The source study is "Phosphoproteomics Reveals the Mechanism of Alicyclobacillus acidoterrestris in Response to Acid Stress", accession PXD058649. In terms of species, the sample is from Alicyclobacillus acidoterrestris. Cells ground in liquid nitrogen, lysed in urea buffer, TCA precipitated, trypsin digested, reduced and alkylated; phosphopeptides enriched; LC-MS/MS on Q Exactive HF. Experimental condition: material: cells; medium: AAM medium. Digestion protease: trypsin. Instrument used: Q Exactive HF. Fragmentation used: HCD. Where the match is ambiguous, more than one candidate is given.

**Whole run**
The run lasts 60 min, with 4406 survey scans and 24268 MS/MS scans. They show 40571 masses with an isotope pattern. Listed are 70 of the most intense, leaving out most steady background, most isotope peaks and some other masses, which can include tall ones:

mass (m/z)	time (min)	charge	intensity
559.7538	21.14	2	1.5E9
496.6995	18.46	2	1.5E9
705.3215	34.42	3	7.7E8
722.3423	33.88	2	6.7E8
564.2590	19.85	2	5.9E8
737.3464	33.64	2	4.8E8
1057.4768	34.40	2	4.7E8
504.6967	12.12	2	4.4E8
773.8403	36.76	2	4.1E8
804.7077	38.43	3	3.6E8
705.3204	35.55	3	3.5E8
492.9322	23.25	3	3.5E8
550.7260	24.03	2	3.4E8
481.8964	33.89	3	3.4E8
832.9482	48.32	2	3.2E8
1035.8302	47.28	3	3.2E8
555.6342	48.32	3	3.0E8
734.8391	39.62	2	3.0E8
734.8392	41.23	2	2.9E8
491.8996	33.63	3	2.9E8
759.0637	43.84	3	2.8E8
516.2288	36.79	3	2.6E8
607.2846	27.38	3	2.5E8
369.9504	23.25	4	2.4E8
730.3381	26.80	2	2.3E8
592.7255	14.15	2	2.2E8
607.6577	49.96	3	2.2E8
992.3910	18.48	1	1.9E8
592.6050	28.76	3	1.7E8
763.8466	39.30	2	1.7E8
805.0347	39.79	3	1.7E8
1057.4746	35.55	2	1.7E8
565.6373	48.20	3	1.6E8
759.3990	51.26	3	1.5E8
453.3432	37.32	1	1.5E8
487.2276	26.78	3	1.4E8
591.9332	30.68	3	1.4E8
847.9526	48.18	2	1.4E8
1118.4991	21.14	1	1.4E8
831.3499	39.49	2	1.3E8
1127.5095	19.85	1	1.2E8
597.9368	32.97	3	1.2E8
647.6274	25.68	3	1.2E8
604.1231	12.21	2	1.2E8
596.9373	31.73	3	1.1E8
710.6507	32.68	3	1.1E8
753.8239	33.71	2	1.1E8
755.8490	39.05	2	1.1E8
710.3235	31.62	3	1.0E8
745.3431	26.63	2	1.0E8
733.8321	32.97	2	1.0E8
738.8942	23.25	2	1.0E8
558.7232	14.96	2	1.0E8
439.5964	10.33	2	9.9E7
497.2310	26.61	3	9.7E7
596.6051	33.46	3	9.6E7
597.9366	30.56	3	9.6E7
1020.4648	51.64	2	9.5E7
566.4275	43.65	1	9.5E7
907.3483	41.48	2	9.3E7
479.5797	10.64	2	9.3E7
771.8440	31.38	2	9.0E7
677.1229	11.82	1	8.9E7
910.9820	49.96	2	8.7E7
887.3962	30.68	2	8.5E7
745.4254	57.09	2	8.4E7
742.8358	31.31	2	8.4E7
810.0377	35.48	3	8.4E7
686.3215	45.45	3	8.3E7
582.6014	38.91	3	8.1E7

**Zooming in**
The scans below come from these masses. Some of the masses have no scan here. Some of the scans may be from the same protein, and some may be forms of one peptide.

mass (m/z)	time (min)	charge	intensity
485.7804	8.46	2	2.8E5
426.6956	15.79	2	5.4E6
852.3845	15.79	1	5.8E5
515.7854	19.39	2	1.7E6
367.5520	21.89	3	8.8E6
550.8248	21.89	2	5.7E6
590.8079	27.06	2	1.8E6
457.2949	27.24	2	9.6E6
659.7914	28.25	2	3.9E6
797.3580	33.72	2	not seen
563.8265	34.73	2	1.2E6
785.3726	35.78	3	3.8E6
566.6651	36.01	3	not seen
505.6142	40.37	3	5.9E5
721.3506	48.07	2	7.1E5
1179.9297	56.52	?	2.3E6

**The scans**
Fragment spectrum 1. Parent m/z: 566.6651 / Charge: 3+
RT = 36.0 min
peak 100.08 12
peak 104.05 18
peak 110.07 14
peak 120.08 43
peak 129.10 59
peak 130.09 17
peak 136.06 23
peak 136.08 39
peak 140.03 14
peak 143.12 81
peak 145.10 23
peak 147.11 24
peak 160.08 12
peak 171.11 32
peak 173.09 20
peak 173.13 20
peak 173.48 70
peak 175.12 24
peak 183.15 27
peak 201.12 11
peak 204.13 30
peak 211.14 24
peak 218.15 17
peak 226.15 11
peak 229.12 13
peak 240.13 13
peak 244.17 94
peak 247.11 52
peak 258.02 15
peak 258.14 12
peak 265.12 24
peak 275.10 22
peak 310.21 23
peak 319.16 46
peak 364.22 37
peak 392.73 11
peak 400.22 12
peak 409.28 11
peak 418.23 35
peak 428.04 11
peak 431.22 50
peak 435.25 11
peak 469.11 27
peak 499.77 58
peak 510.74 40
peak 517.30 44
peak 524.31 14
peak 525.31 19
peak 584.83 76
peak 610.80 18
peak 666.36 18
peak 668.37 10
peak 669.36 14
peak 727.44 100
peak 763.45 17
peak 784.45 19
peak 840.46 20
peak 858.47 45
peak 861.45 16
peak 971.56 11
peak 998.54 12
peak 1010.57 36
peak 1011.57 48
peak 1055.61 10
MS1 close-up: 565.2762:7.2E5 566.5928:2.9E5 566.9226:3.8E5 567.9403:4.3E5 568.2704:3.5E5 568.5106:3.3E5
What each peak is:
147.11 y1+
204.13 y2+
319.16 y3+
418.23 y4+
517.30 y5+
727.44 y7+
364.22 y7++
1055.61 y10+
763.45 y15++
173.09 b2+
858.47 b9+
971.56 b10+
129.10 y1-H2O+
130.09 y1-NH3+
400.22 y4-H2O+
840.46 b9-H2O+
145.10 a2+
310.21 internal PIV
409.28 internal PIVV
524.31 internal PIVVN(deam)
First choice: ATGLTKASQLPIVVN(deam)GK
Estimated confidence: 99%
Could also be: none found
Source protein: Big-1 domain-containing protein (K1I37_02990, A0A9E6ZI39)

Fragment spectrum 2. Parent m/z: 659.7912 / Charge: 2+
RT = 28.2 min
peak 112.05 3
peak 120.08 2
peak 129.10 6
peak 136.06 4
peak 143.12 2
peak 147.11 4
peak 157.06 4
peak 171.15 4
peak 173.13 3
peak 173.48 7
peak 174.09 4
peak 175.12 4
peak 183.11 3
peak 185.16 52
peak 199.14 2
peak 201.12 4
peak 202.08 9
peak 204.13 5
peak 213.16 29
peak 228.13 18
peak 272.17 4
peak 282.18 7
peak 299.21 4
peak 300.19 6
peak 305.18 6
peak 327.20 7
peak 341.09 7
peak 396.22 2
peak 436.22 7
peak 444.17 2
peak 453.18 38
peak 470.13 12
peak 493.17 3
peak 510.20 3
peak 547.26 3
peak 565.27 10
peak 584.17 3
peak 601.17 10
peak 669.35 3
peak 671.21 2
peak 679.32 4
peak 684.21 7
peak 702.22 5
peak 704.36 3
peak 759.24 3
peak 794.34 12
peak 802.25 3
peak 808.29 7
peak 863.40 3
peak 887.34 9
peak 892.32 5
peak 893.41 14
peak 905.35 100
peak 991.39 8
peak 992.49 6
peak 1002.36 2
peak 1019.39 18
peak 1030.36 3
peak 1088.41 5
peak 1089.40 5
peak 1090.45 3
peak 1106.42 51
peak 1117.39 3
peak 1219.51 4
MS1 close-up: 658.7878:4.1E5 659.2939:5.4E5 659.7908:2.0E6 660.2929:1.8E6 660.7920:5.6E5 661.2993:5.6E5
What each peak is:
147.11 y1+
204.13 y2+
305.18 y3+
436.22 y4+
565.27 y5+
808.29 y6+
905.35 y7+
453.18 y7++
1019.39 y8+
510.20 y8++
1106.42 y9+
1219.51 y10+
213.16 b2+
300.19 b3+
129.10 y1-H2O+
547.26 y5-H2O+
887.34 y7-H2O+
444.17 y7-H2O++
1002.36 y8-NH3+
1088.41 y9-H2O+
1089.40 y9-NH3+
282.18 b3-H2O+
396.22 b4-H2O+
185.16 a2+
173.13 internal LS-CO
174.09 internal SN-CO
183.11 internal LS-H2O
201.12 internal LS
202.08 internal SN
341.09 internal PY(ph)
470.13 internal PY(ph)E
584.17 internal NPY(ph)E
601.17 internal PY(ph)EM
702.22 internal PY(ph)EMT
759.24 internal PY(ph)EMTG
First choice: VLSNPY(ph)EMTGK
Estimated confidence: 99%
Could also be: none found
Source protein: Big-1 domain-containing protein (K1I37_02990, A0A9E6ZI39)

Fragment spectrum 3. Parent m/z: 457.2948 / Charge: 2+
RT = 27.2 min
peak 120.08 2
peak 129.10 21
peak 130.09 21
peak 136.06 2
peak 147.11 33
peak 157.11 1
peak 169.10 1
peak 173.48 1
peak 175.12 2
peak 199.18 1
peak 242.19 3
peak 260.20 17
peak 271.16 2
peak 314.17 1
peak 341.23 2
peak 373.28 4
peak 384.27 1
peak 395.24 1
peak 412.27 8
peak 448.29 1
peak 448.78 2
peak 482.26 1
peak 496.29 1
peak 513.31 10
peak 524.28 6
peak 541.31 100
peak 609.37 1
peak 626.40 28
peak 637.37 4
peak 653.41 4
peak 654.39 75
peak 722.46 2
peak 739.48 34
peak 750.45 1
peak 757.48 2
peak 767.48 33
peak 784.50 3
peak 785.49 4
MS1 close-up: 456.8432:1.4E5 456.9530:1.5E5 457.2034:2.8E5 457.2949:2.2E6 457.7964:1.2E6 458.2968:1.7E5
What each peak is:
147.11 y1+
260.20 y2+
373.28 y3+
757.48 y7+
341.23 b3+
412.27 b4+
541.31 b5+
271.16 b5++
654.39 b6+
767.48 b7+
129.10 y1-H2O+
130.09 y1-NH3+
242.19 y2-H2O+
395.24 b4-NH3+
524.28 b5-NH3+
637.37 b6-NH3+
750.45 b7-NH3+
384.27 a4+
513.31 a5+
626.40 a6+
739.48 a7+
448.29 parent-H2O++
448.78 parent-NH3++
314.17 internal IAE
First choice: RAIAEILK
Estimated confidence: 99%
Could also be: none found
Source protein: Small ribosomal subunit protein uS8 (rpsH, T0BPB2)

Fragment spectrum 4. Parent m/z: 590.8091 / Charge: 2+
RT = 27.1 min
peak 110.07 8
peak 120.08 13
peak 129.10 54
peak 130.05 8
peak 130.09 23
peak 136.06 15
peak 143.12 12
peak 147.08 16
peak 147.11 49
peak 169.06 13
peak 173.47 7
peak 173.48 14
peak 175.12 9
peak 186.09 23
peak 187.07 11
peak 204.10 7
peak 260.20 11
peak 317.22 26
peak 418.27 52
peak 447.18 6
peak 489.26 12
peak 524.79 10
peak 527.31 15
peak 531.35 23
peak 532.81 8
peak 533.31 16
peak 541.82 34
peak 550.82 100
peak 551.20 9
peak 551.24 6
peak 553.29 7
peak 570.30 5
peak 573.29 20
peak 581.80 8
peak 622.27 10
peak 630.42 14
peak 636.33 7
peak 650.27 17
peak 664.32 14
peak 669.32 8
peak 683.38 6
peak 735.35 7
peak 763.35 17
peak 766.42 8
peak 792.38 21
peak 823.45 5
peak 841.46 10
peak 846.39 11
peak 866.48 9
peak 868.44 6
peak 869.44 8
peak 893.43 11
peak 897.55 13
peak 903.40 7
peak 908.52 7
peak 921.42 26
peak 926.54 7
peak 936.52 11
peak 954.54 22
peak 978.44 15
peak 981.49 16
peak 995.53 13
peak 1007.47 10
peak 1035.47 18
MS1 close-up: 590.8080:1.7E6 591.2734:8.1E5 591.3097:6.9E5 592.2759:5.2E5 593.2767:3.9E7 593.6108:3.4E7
What each peak is:
147.11 y1+
260.20 y2+
317.22 y3+
995.53 y8+
186.09 b2+
570.30 b5+
683.38 b6+
921.42 b8+
129.10 y1-H2O+
130.09 y1-NH3+
897.55 y8-H3PO4+
489.26 y8-H2O++
553.29 y9-H2O++
169.06 b2-NH3+
766.42 b7-H3PO4+
846.39 b7-H2O+
823.45 b8-H3PO4+
903.40 b8-H2O+
936.52 b9-H3PO4+
893.43 a8+
541.82 parent-H3PO4++
581.80 parent-H2O++
First choice: GQERVIT(ph)GLK
Estimated confidence: 99%
Could also be: none found
Source protein: Small ribosomal subunit protein uS8 (rpsH, T0BPB2)

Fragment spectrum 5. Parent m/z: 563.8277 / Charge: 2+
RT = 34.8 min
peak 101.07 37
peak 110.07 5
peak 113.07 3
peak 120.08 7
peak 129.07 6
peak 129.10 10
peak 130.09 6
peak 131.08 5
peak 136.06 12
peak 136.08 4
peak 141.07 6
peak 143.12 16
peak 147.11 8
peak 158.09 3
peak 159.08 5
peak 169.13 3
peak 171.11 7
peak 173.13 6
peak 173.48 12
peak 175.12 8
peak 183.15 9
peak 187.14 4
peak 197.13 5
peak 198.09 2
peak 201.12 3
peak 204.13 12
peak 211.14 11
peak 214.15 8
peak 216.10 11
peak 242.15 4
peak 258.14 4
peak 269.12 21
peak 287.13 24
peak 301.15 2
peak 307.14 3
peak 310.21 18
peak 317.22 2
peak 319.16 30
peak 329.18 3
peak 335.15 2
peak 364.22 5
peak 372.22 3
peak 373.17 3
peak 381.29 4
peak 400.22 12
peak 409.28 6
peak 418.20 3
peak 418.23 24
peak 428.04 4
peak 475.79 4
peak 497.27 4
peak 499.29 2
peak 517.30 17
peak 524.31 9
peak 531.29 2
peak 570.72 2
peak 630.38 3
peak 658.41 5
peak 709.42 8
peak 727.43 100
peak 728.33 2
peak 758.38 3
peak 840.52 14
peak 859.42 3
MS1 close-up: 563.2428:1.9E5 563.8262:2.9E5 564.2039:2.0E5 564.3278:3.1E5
Relative to scan 1, the neutral mass is about 571.33 Da lighter. Shared peaks include scan 1's y1+, y2+, y3+, y4+, y5+, y7+ and y7++. Shifted by that mass: scan 1's b9+ to 287.13 (b3+ here), b10+ to 400.22 (b4+ here).
What each peak is:
147.11 y1+
204.13 y2+
319.16 y3+
418.23 y4+
517.30 y5+
630.38 y6+
727.43 y7+
364.22 y7++
840.52 y8+
159.08 b2+
287.13 b3+
400.22 b4+
497.27 b5+
709.42 b7+
129.10 y1-H2O+
130.09 y1-NH3+
301.15 y3-H2O+
141.07 b2-H2O+
269.12 b3-H2O+
131.08 a2+
372.22 a4+
183.15 internal LP-CO
198.09 internal SQ-H2O
211.14 internal LP
214.15 internal QL-CO
216.10 internal SQ
242.15 internal QL
310.21 internal PIV
329.18 internal SQL
409.28 internal PIVV
524.31 internal PIVVN(deam)
101.07 immonium Q
First choice: ASQLPIVVN(deam)GK
Estimated confidence: 99%
Could also be: none found
Source protein: Big-1 domain-containing protein (K1I37_02990, A0A9E6ZI39)

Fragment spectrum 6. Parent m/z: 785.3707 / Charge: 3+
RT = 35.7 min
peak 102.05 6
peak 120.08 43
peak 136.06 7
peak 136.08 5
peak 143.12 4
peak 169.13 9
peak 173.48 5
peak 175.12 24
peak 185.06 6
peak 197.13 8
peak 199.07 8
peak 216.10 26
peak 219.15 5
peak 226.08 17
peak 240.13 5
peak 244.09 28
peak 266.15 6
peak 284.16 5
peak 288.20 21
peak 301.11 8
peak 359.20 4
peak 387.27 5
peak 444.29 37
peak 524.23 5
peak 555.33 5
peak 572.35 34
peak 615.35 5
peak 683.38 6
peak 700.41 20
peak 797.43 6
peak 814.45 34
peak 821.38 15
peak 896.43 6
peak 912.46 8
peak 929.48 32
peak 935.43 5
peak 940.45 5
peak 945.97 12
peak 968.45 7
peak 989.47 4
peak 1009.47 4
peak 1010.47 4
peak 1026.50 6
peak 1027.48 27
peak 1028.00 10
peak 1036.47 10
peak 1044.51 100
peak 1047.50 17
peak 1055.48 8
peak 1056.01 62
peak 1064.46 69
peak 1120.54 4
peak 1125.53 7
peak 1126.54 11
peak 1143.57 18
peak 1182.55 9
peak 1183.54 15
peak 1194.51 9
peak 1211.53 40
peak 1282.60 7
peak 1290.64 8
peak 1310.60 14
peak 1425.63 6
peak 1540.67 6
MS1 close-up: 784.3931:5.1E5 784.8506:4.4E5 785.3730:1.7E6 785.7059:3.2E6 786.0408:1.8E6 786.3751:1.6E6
What each peak is:
175.12 y1+
288.20 y2+
387.27 y3+
444.29 y4+
572.35 y5+
700.41 y6+
814.45 y7+
929.48 y8+
1044.51 y9+
1143.57 y10+
1290.64 y11+
896.43 y15++
945.97 y16++
1056.01 y18++
1120.54 y19++
244.09 b2+
301.11 b3+
935.43 b8+
1064.46 b9+
1211.53 b10+
1310.60 b11+
1425.63 b12+
1540.67 b13+
555.33 y5-NH3+
683.38 y6-NH3+
797.43 y7-NH3+
912.46 y8-NH3+
1026.50 y9-H2O+
1126.54 y10-NH3+
1047.50 y18-NH3++
226.08 b2-H2O+
1194.51 b10-NH3+
216.10 a2+
1036.47 a9+
1183.54 a10+
1282.60 a11+
102.05 immonium E
120.08 immonium F
136.08 immonium Y
First choice: NEGYVRDTEFVDDNQQGVIR
Estimated confidence: 99%
Could also be: none found
Source protein: Small ribosomal subunit protein uS8 (rpsH, T0BPB2)

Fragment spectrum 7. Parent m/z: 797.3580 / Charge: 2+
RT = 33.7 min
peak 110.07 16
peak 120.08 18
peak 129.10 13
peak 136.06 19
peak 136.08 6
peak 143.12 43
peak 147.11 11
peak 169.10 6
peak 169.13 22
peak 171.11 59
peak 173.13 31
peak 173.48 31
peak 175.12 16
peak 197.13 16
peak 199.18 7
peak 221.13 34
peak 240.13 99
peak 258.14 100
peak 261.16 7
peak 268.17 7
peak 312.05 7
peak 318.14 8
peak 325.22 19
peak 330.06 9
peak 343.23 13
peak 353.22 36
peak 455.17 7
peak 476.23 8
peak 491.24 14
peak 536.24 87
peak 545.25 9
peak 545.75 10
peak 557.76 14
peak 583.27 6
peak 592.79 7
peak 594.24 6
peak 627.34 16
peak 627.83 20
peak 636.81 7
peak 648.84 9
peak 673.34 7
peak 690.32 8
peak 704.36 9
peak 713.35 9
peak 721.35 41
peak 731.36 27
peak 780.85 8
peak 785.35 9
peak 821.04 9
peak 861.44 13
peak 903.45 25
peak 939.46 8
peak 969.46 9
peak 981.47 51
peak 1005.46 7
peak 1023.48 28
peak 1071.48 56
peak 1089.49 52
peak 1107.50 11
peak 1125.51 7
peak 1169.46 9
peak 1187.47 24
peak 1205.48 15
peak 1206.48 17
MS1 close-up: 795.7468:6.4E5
What each peak is: no assignments
First choice: no peptide assigned

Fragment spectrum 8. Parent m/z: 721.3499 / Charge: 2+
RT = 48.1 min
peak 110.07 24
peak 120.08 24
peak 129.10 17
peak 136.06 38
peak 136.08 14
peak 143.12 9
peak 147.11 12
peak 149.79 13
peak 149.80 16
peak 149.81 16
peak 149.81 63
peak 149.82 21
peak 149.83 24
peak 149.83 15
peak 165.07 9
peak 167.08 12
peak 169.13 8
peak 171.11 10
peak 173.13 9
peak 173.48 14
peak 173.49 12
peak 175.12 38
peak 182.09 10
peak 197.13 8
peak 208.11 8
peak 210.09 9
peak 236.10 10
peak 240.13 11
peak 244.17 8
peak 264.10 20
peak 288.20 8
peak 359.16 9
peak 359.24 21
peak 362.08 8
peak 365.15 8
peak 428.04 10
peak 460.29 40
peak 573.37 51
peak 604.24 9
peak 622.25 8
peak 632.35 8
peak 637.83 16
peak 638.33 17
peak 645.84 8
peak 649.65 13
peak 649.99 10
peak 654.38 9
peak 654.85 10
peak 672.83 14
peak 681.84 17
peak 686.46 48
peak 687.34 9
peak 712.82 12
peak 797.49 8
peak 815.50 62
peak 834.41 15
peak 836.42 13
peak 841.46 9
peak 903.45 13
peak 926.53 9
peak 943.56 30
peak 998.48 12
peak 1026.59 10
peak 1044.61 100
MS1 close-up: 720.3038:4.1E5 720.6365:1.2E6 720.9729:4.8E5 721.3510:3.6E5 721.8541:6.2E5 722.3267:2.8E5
What each peak is:
175.12 y1+
288.20 y2+
359.24 y3+
460.29 y4+
573.37 y5+
686.46 y6+
815.50 y7+
943.56 y8+
797.49 y7-H2O+
926.53 y8-NH3+
1026.59 y9-H3PO4+
First choice: MANT(ph)QELLTALR isolated at M+1
Estimated confidence: 98%
Could also be: none found
Source protein: Nitroreductase family protein (K1I37_12845, T0C9E0)

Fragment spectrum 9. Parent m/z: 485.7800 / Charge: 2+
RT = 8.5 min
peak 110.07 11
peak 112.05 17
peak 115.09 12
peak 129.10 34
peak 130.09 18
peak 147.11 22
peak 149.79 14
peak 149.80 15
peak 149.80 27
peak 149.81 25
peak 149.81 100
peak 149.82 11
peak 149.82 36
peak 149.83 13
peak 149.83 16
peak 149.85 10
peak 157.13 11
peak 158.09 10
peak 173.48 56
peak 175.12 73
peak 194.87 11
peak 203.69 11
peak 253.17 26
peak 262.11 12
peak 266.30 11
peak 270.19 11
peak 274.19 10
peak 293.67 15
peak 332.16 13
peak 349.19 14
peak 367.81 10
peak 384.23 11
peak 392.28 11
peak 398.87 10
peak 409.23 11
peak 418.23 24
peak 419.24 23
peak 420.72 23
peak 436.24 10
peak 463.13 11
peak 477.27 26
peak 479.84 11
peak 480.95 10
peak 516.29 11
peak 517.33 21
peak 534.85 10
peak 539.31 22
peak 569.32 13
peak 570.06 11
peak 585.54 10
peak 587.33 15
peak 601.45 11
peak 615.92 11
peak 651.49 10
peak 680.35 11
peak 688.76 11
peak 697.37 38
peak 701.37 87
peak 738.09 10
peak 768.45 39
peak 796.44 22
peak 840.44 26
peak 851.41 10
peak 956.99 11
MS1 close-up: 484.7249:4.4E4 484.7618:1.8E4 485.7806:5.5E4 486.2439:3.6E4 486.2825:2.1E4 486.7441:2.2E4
What each peak is:
175.12 y1+
274.19 y2+
516.29 y4+
587.33 y5+
701.37 y6+
270.19 b2+
384.23 b3+
569.32 b5+
697.37 b6+
349.19 b6++
796.44 b7+
158.09 y1-NH3+
840.44 y7-NH3+
420.72 y7-NH3++
253.17 b2-NH3+
680.35 b6-NH3+
768.45 a7+
477.27 parent-NH3++
First choice: IRNANQVR
Estimated confidence: 99%
Could also be: none found
Source protein: Small ribosomal subunit protein uS8 (rpsH, T0BPB2)

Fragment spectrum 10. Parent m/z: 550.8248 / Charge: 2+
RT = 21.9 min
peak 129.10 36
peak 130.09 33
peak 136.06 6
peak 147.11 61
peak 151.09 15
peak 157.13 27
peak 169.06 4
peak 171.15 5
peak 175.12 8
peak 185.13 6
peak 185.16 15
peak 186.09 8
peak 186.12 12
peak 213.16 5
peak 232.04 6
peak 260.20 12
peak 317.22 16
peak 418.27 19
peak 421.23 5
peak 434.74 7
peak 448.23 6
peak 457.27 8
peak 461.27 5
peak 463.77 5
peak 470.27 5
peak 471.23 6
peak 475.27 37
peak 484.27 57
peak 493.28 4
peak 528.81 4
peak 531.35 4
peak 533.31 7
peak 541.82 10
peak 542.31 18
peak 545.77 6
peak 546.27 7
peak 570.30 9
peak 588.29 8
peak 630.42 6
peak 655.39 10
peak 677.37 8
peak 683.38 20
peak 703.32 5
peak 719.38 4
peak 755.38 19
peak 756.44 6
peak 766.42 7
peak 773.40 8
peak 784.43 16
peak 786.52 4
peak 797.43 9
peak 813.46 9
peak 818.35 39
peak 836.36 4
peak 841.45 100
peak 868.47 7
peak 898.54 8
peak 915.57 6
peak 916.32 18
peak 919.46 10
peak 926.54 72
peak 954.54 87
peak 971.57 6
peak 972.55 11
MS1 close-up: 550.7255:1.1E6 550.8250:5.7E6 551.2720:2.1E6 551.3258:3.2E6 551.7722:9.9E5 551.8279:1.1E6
Against scan 4, the neutral mass is about 79.97 Da lighter. Recurring here: scan 4's b2+, b5+, b6+, y1+, y2+ and y3+. Moved by the same mass: scan 4's b8+ to 841.45, y8+ to 915.57.
What each peak is:
147.11 y1+
260.20 y2+
317.22 y3+
418.27 y4+
531.35 y5+
630.42 y6+
786.52 y7+
915.57 y8+
186.09 b2+
471.23 b4+
570.30 b5+
683.38 b6+
784.43 b7+
841.45 b8+
421.23 b8++
954.54 b9+
129.10 y1-H2O+
130.09 y1-NH3+
898.54 y8-NH3+
169.06 b2-NH3+
766.42 b7-H2O+
655.39 a6+
813.46 a8+
926.54 a9+
541.82 parent-H2O++
542.31 parent-NH3++
185.16 internal VI-CO
213.16 internal VI
First choice: GQERVITGLK
Estimated confidence: 99%
Could also be: none found
Source protein: Small ribosomal subunit protein uS8 (rpsH, T0BPB2)

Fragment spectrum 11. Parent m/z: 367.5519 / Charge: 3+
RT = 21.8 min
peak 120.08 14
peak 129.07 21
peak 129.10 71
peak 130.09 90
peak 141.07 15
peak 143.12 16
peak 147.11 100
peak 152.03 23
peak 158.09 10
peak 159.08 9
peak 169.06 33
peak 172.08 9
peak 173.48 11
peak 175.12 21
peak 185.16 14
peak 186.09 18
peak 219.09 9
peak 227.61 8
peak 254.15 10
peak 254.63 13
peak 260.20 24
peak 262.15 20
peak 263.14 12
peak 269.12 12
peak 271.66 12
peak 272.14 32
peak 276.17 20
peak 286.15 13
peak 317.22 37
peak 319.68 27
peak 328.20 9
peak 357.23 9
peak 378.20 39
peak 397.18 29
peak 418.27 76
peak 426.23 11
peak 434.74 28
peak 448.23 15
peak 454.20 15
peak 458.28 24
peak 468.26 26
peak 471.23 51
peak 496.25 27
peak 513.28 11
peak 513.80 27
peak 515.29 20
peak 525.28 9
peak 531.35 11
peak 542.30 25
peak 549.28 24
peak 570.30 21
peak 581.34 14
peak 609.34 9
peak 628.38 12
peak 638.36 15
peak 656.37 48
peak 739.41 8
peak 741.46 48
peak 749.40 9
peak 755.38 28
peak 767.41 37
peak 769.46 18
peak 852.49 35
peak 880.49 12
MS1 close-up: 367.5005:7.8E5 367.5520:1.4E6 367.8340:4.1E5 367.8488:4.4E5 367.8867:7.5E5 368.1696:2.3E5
The same neutral mass as scan 10, at another charge and at about the same time. The peaks in common include scan 10's b2+, b4+, b5+, y1+, y2+, y3+, y4+ and y5+.
What each peak is:
147.11 y1+
260.20 y2+
317.22 y3+
418.27 y4+
531.35 y5+
458.28 y8++
186.09 b2+
471.23 b4+
570.30 b5+
129.10 y1-H2O+
130.09 y1-NH3+
513.80 y9-NH3++
169.06 b2-NH3+
454.20 b4-NH3+
227.61 b4-NH3++
767.41 b7-NH3+
158.09 a2+
542.30 a5+
513.28 internal QERV
First choice: GQERVITGLK
Estimated confidence: 99%
Could also be: none found
Source protein: Small ribosomal subunit protein uS8 (rpsH, T0BPB2)

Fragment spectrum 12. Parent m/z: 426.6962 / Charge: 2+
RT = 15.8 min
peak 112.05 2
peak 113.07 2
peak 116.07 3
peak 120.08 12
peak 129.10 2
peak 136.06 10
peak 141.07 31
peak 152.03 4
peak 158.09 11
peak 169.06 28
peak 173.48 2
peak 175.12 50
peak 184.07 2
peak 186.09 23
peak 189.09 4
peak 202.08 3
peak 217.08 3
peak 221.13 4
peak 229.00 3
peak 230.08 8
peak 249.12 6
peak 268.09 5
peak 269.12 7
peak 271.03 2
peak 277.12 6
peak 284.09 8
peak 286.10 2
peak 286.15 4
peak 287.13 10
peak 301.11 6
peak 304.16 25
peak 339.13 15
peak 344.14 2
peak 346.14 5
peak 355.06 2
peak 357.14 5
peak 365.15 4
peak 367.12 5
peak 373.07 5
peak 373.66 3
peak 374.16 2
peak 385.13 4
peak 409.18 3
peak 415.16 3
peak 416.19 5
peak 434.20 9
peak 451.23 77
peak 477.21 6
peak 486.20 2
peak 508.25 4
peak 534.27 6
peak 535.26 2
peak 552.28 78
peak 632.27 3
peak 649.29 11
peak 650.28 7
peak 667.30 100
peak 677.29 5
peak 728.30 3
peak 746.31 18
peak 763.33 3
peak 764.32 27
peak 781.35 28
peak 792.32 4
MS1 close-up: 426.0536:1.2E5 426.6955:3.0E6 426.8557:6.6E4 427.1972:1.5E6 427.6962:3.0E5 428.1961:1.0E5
What each peak is:
175.12 y1+
304.16 y2+
451.23 y3+
552.28 y4+
667.30 y5+
781.35 y6+
186.09 b2+
301.11 b3+
286.15 y2-H2O+
287.13 y2-NH3+
434.20 y3-NH3+
534.27 y4-H2O+
535.26 y4-NH3+
649.29 y5-H2O+
650.28 y5-NH3+
763.33 y6-H2O+
764.32 y6-NH3+
169.06 b2-NH3+
284.09 b3-NH3+
385.13 b4-NH3+
158.09 a2+
189.09 internal DT-CO
202.08 internal ND-CO
217.08 internal DT
221.13 internal TF-CO
230.08 internal ND
249.12 internal TF
277.12 internal FE
120.08 immonium F
First choice: ANDTFER
Estimated confidence: 99%
Could also be: none found
Source protein: Acyl carrier protein (acpP, T0CGH0)

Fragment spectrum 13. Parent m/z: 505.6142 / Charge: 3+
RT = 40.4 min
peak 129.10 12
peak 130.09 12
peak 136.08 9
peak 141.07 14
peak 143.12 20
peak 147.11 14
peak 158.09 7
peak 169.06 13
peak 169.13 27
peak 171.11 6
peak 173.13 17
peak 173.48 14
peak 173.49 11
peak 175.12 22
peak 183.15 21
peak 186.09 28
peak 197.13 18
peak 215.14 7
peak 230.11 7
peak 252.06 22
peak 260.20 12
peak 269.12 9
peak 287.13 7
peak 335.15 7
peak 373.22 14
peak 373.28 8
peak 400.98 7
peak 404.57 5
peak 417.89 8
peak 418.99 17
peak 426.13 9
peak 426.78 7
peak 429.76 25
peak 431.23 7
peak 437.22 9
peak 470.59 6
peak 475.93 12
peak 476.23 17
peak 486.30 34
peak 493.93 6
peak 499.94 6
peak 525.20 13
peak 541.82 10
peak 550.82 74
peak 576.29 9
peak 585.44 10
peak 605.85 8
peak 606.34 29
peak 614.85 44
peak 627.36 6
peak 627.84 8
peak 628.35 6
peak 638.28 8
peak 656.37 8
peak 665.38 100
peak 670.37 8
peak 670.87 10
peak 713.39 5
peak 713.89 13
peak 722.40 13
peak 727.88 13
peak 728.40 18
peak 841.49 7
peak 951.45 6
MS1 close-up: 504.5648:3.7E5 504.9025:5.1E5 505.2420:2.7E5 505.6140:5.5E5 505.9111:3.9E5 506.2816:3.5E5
What each peak is:
175.12 y1+
373.22 y6++
429.76 y7++
486.30 y8++
550.82 y9++
614.85 y10++
665.38 y11++
722.40 y12++
186.09 b2+
287.13 b3+
606.34 b11++
627.36 y5-NH3+
728.40 y6-NH3+
841.49 y7-NH3+
541.82 y9-H2O++
605.85 y10-H2O++
656.37 y11-H2O++
713.39 y12-H2O++
713.89 y12-NH3++
169.06 b2-NH3+
269.12 b3-H2O+
158.09 a2+
499.94 parent-NH3+++
197.13 internal LT-H2O
215.14 internal LT
230.11 internal TQ
First choice: ANTQELLTALRER
Estimated confidence: 99%
Could also be: none found
Source protein: Nitroreductase family protein (K1I37_12845, T0C9E0)

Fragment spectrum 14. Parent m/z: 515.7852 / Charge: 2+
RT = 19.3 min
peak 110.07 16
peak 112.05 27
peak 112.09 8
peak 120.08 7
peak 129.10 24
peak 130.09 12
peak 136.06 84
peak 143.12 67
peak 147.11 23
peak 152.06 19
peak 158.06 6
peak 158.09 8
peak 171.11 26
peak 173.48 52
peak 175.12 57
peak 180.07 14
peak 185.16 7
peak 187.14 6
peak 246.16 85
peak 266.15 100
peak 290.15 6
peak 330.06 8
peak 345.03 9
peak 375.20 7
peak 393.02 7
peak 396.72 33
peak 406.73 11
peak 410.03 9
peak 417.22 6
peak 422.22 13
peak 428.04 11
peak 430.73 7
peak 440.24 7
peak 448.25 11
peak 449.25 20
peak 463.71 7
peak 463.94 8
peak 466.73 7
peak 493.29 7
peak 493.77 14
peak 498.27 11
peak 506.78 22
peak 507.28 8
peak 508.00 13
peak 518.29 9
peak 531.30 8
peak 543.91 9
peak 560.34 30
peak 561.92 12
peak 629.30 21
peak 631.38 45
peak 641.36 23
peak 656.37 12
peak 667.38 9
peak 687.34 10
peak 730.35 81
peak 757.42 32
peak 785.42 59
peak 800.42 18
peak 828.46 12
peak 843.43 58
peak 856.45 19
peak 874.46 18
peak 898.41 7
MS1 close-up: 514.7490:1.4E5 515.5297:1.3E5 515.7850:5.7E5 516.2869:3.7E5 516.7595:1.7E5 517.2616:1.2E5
What each peak is:
175.12 y1+
246.16 y2+
375.20 y3+
531.30 y4+
266.15 y4++
430.73 y7++
171.11 b2+
656.37 b6+
785.42 b7+
856.45 b8+
158.09 y1-NH3+
629.30 y5-NH3+
730.35 y6-NH3+
843.43 y7-NH3+
422.22 y7-NH3++
143.12 a2+
757.42 a7+
828.46 a8+
506.78 parent-H2O++
507.28 parent-NH3++
112.09 immonium R-NH3
First choice: GILTDREAR
Estimated confidence: 95%
Could also be: none found
Source protein: Small ribosomal subunit protein uS8 (rpsH, T0BPB2)

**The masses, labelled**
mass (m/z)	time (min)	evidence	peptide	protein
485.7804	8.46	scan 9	IRNANQVR	rpsH
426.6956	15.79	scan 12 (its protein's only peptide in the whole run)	ANDTFER	acpP (rests on one peptide)
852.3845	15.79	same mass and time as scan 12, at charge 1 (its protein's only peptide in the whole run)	ANDTFER	acpP (rests on one peptide)
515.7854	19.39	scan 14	GILTDREAR	rpsH
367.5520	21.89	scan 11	GQERVITGLK	rpsH
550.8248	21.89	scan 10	GQERVITGLK	rpsH
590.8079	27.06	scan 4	GQERVIT(ph)GLK	rpsH
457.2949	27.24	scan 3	RAIAEILK	rpsH
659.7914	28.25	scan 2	VLSNPY(ph)EMTGK	Big-1 domain-containing protein (A0A9E6ZI39)
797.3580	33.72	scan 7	unassigned	-
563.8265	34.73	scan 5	ASQLPIVVN(deam)GK	Big-1 domain-containing protein (A0A9E6ZI39)
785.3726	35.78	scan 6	NEGYVRDTEFVDDNQQGVIR	rpsH
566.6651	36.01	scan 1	ATGLTKASQLPIVVN(deam)GK	Big-1 domain-containing protein (A0A9E6ZI39)
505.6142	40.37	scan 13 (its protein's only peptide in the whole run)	ANTQELLTALRER	Nitroreductase family protein (T0C9E0) (rests on one peptide)
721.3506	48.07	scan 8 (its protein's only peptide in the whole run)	MANT(ph)QELLTALR isolated at M+1	Nitroreductase family protein (T0C9E0) (rests on one peptide)
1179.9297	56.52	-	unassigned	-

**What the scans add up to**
- Scans 1, 2 and 5: 3 peptides of Big-1 domain-containing protein (K1I37_02990, A0A9E6ZI39). These scans cover residues 29-56 of its 1149 residues.
- Scans 3, 4, 6, 9, 10, 11 and 14: 5 peptides of Small ribosomal subunit protein uS8 (rpsH, T0BPB2). These scans cover residues 14-21, 34-61, 69-78 and 111-119 of its 132 residues.
- Scans 8 and 13: 2 peptides of Nitroreductase family protein (K1I37_12845, T0C9E0). These scans cover residues 1-14 of its 201 residues.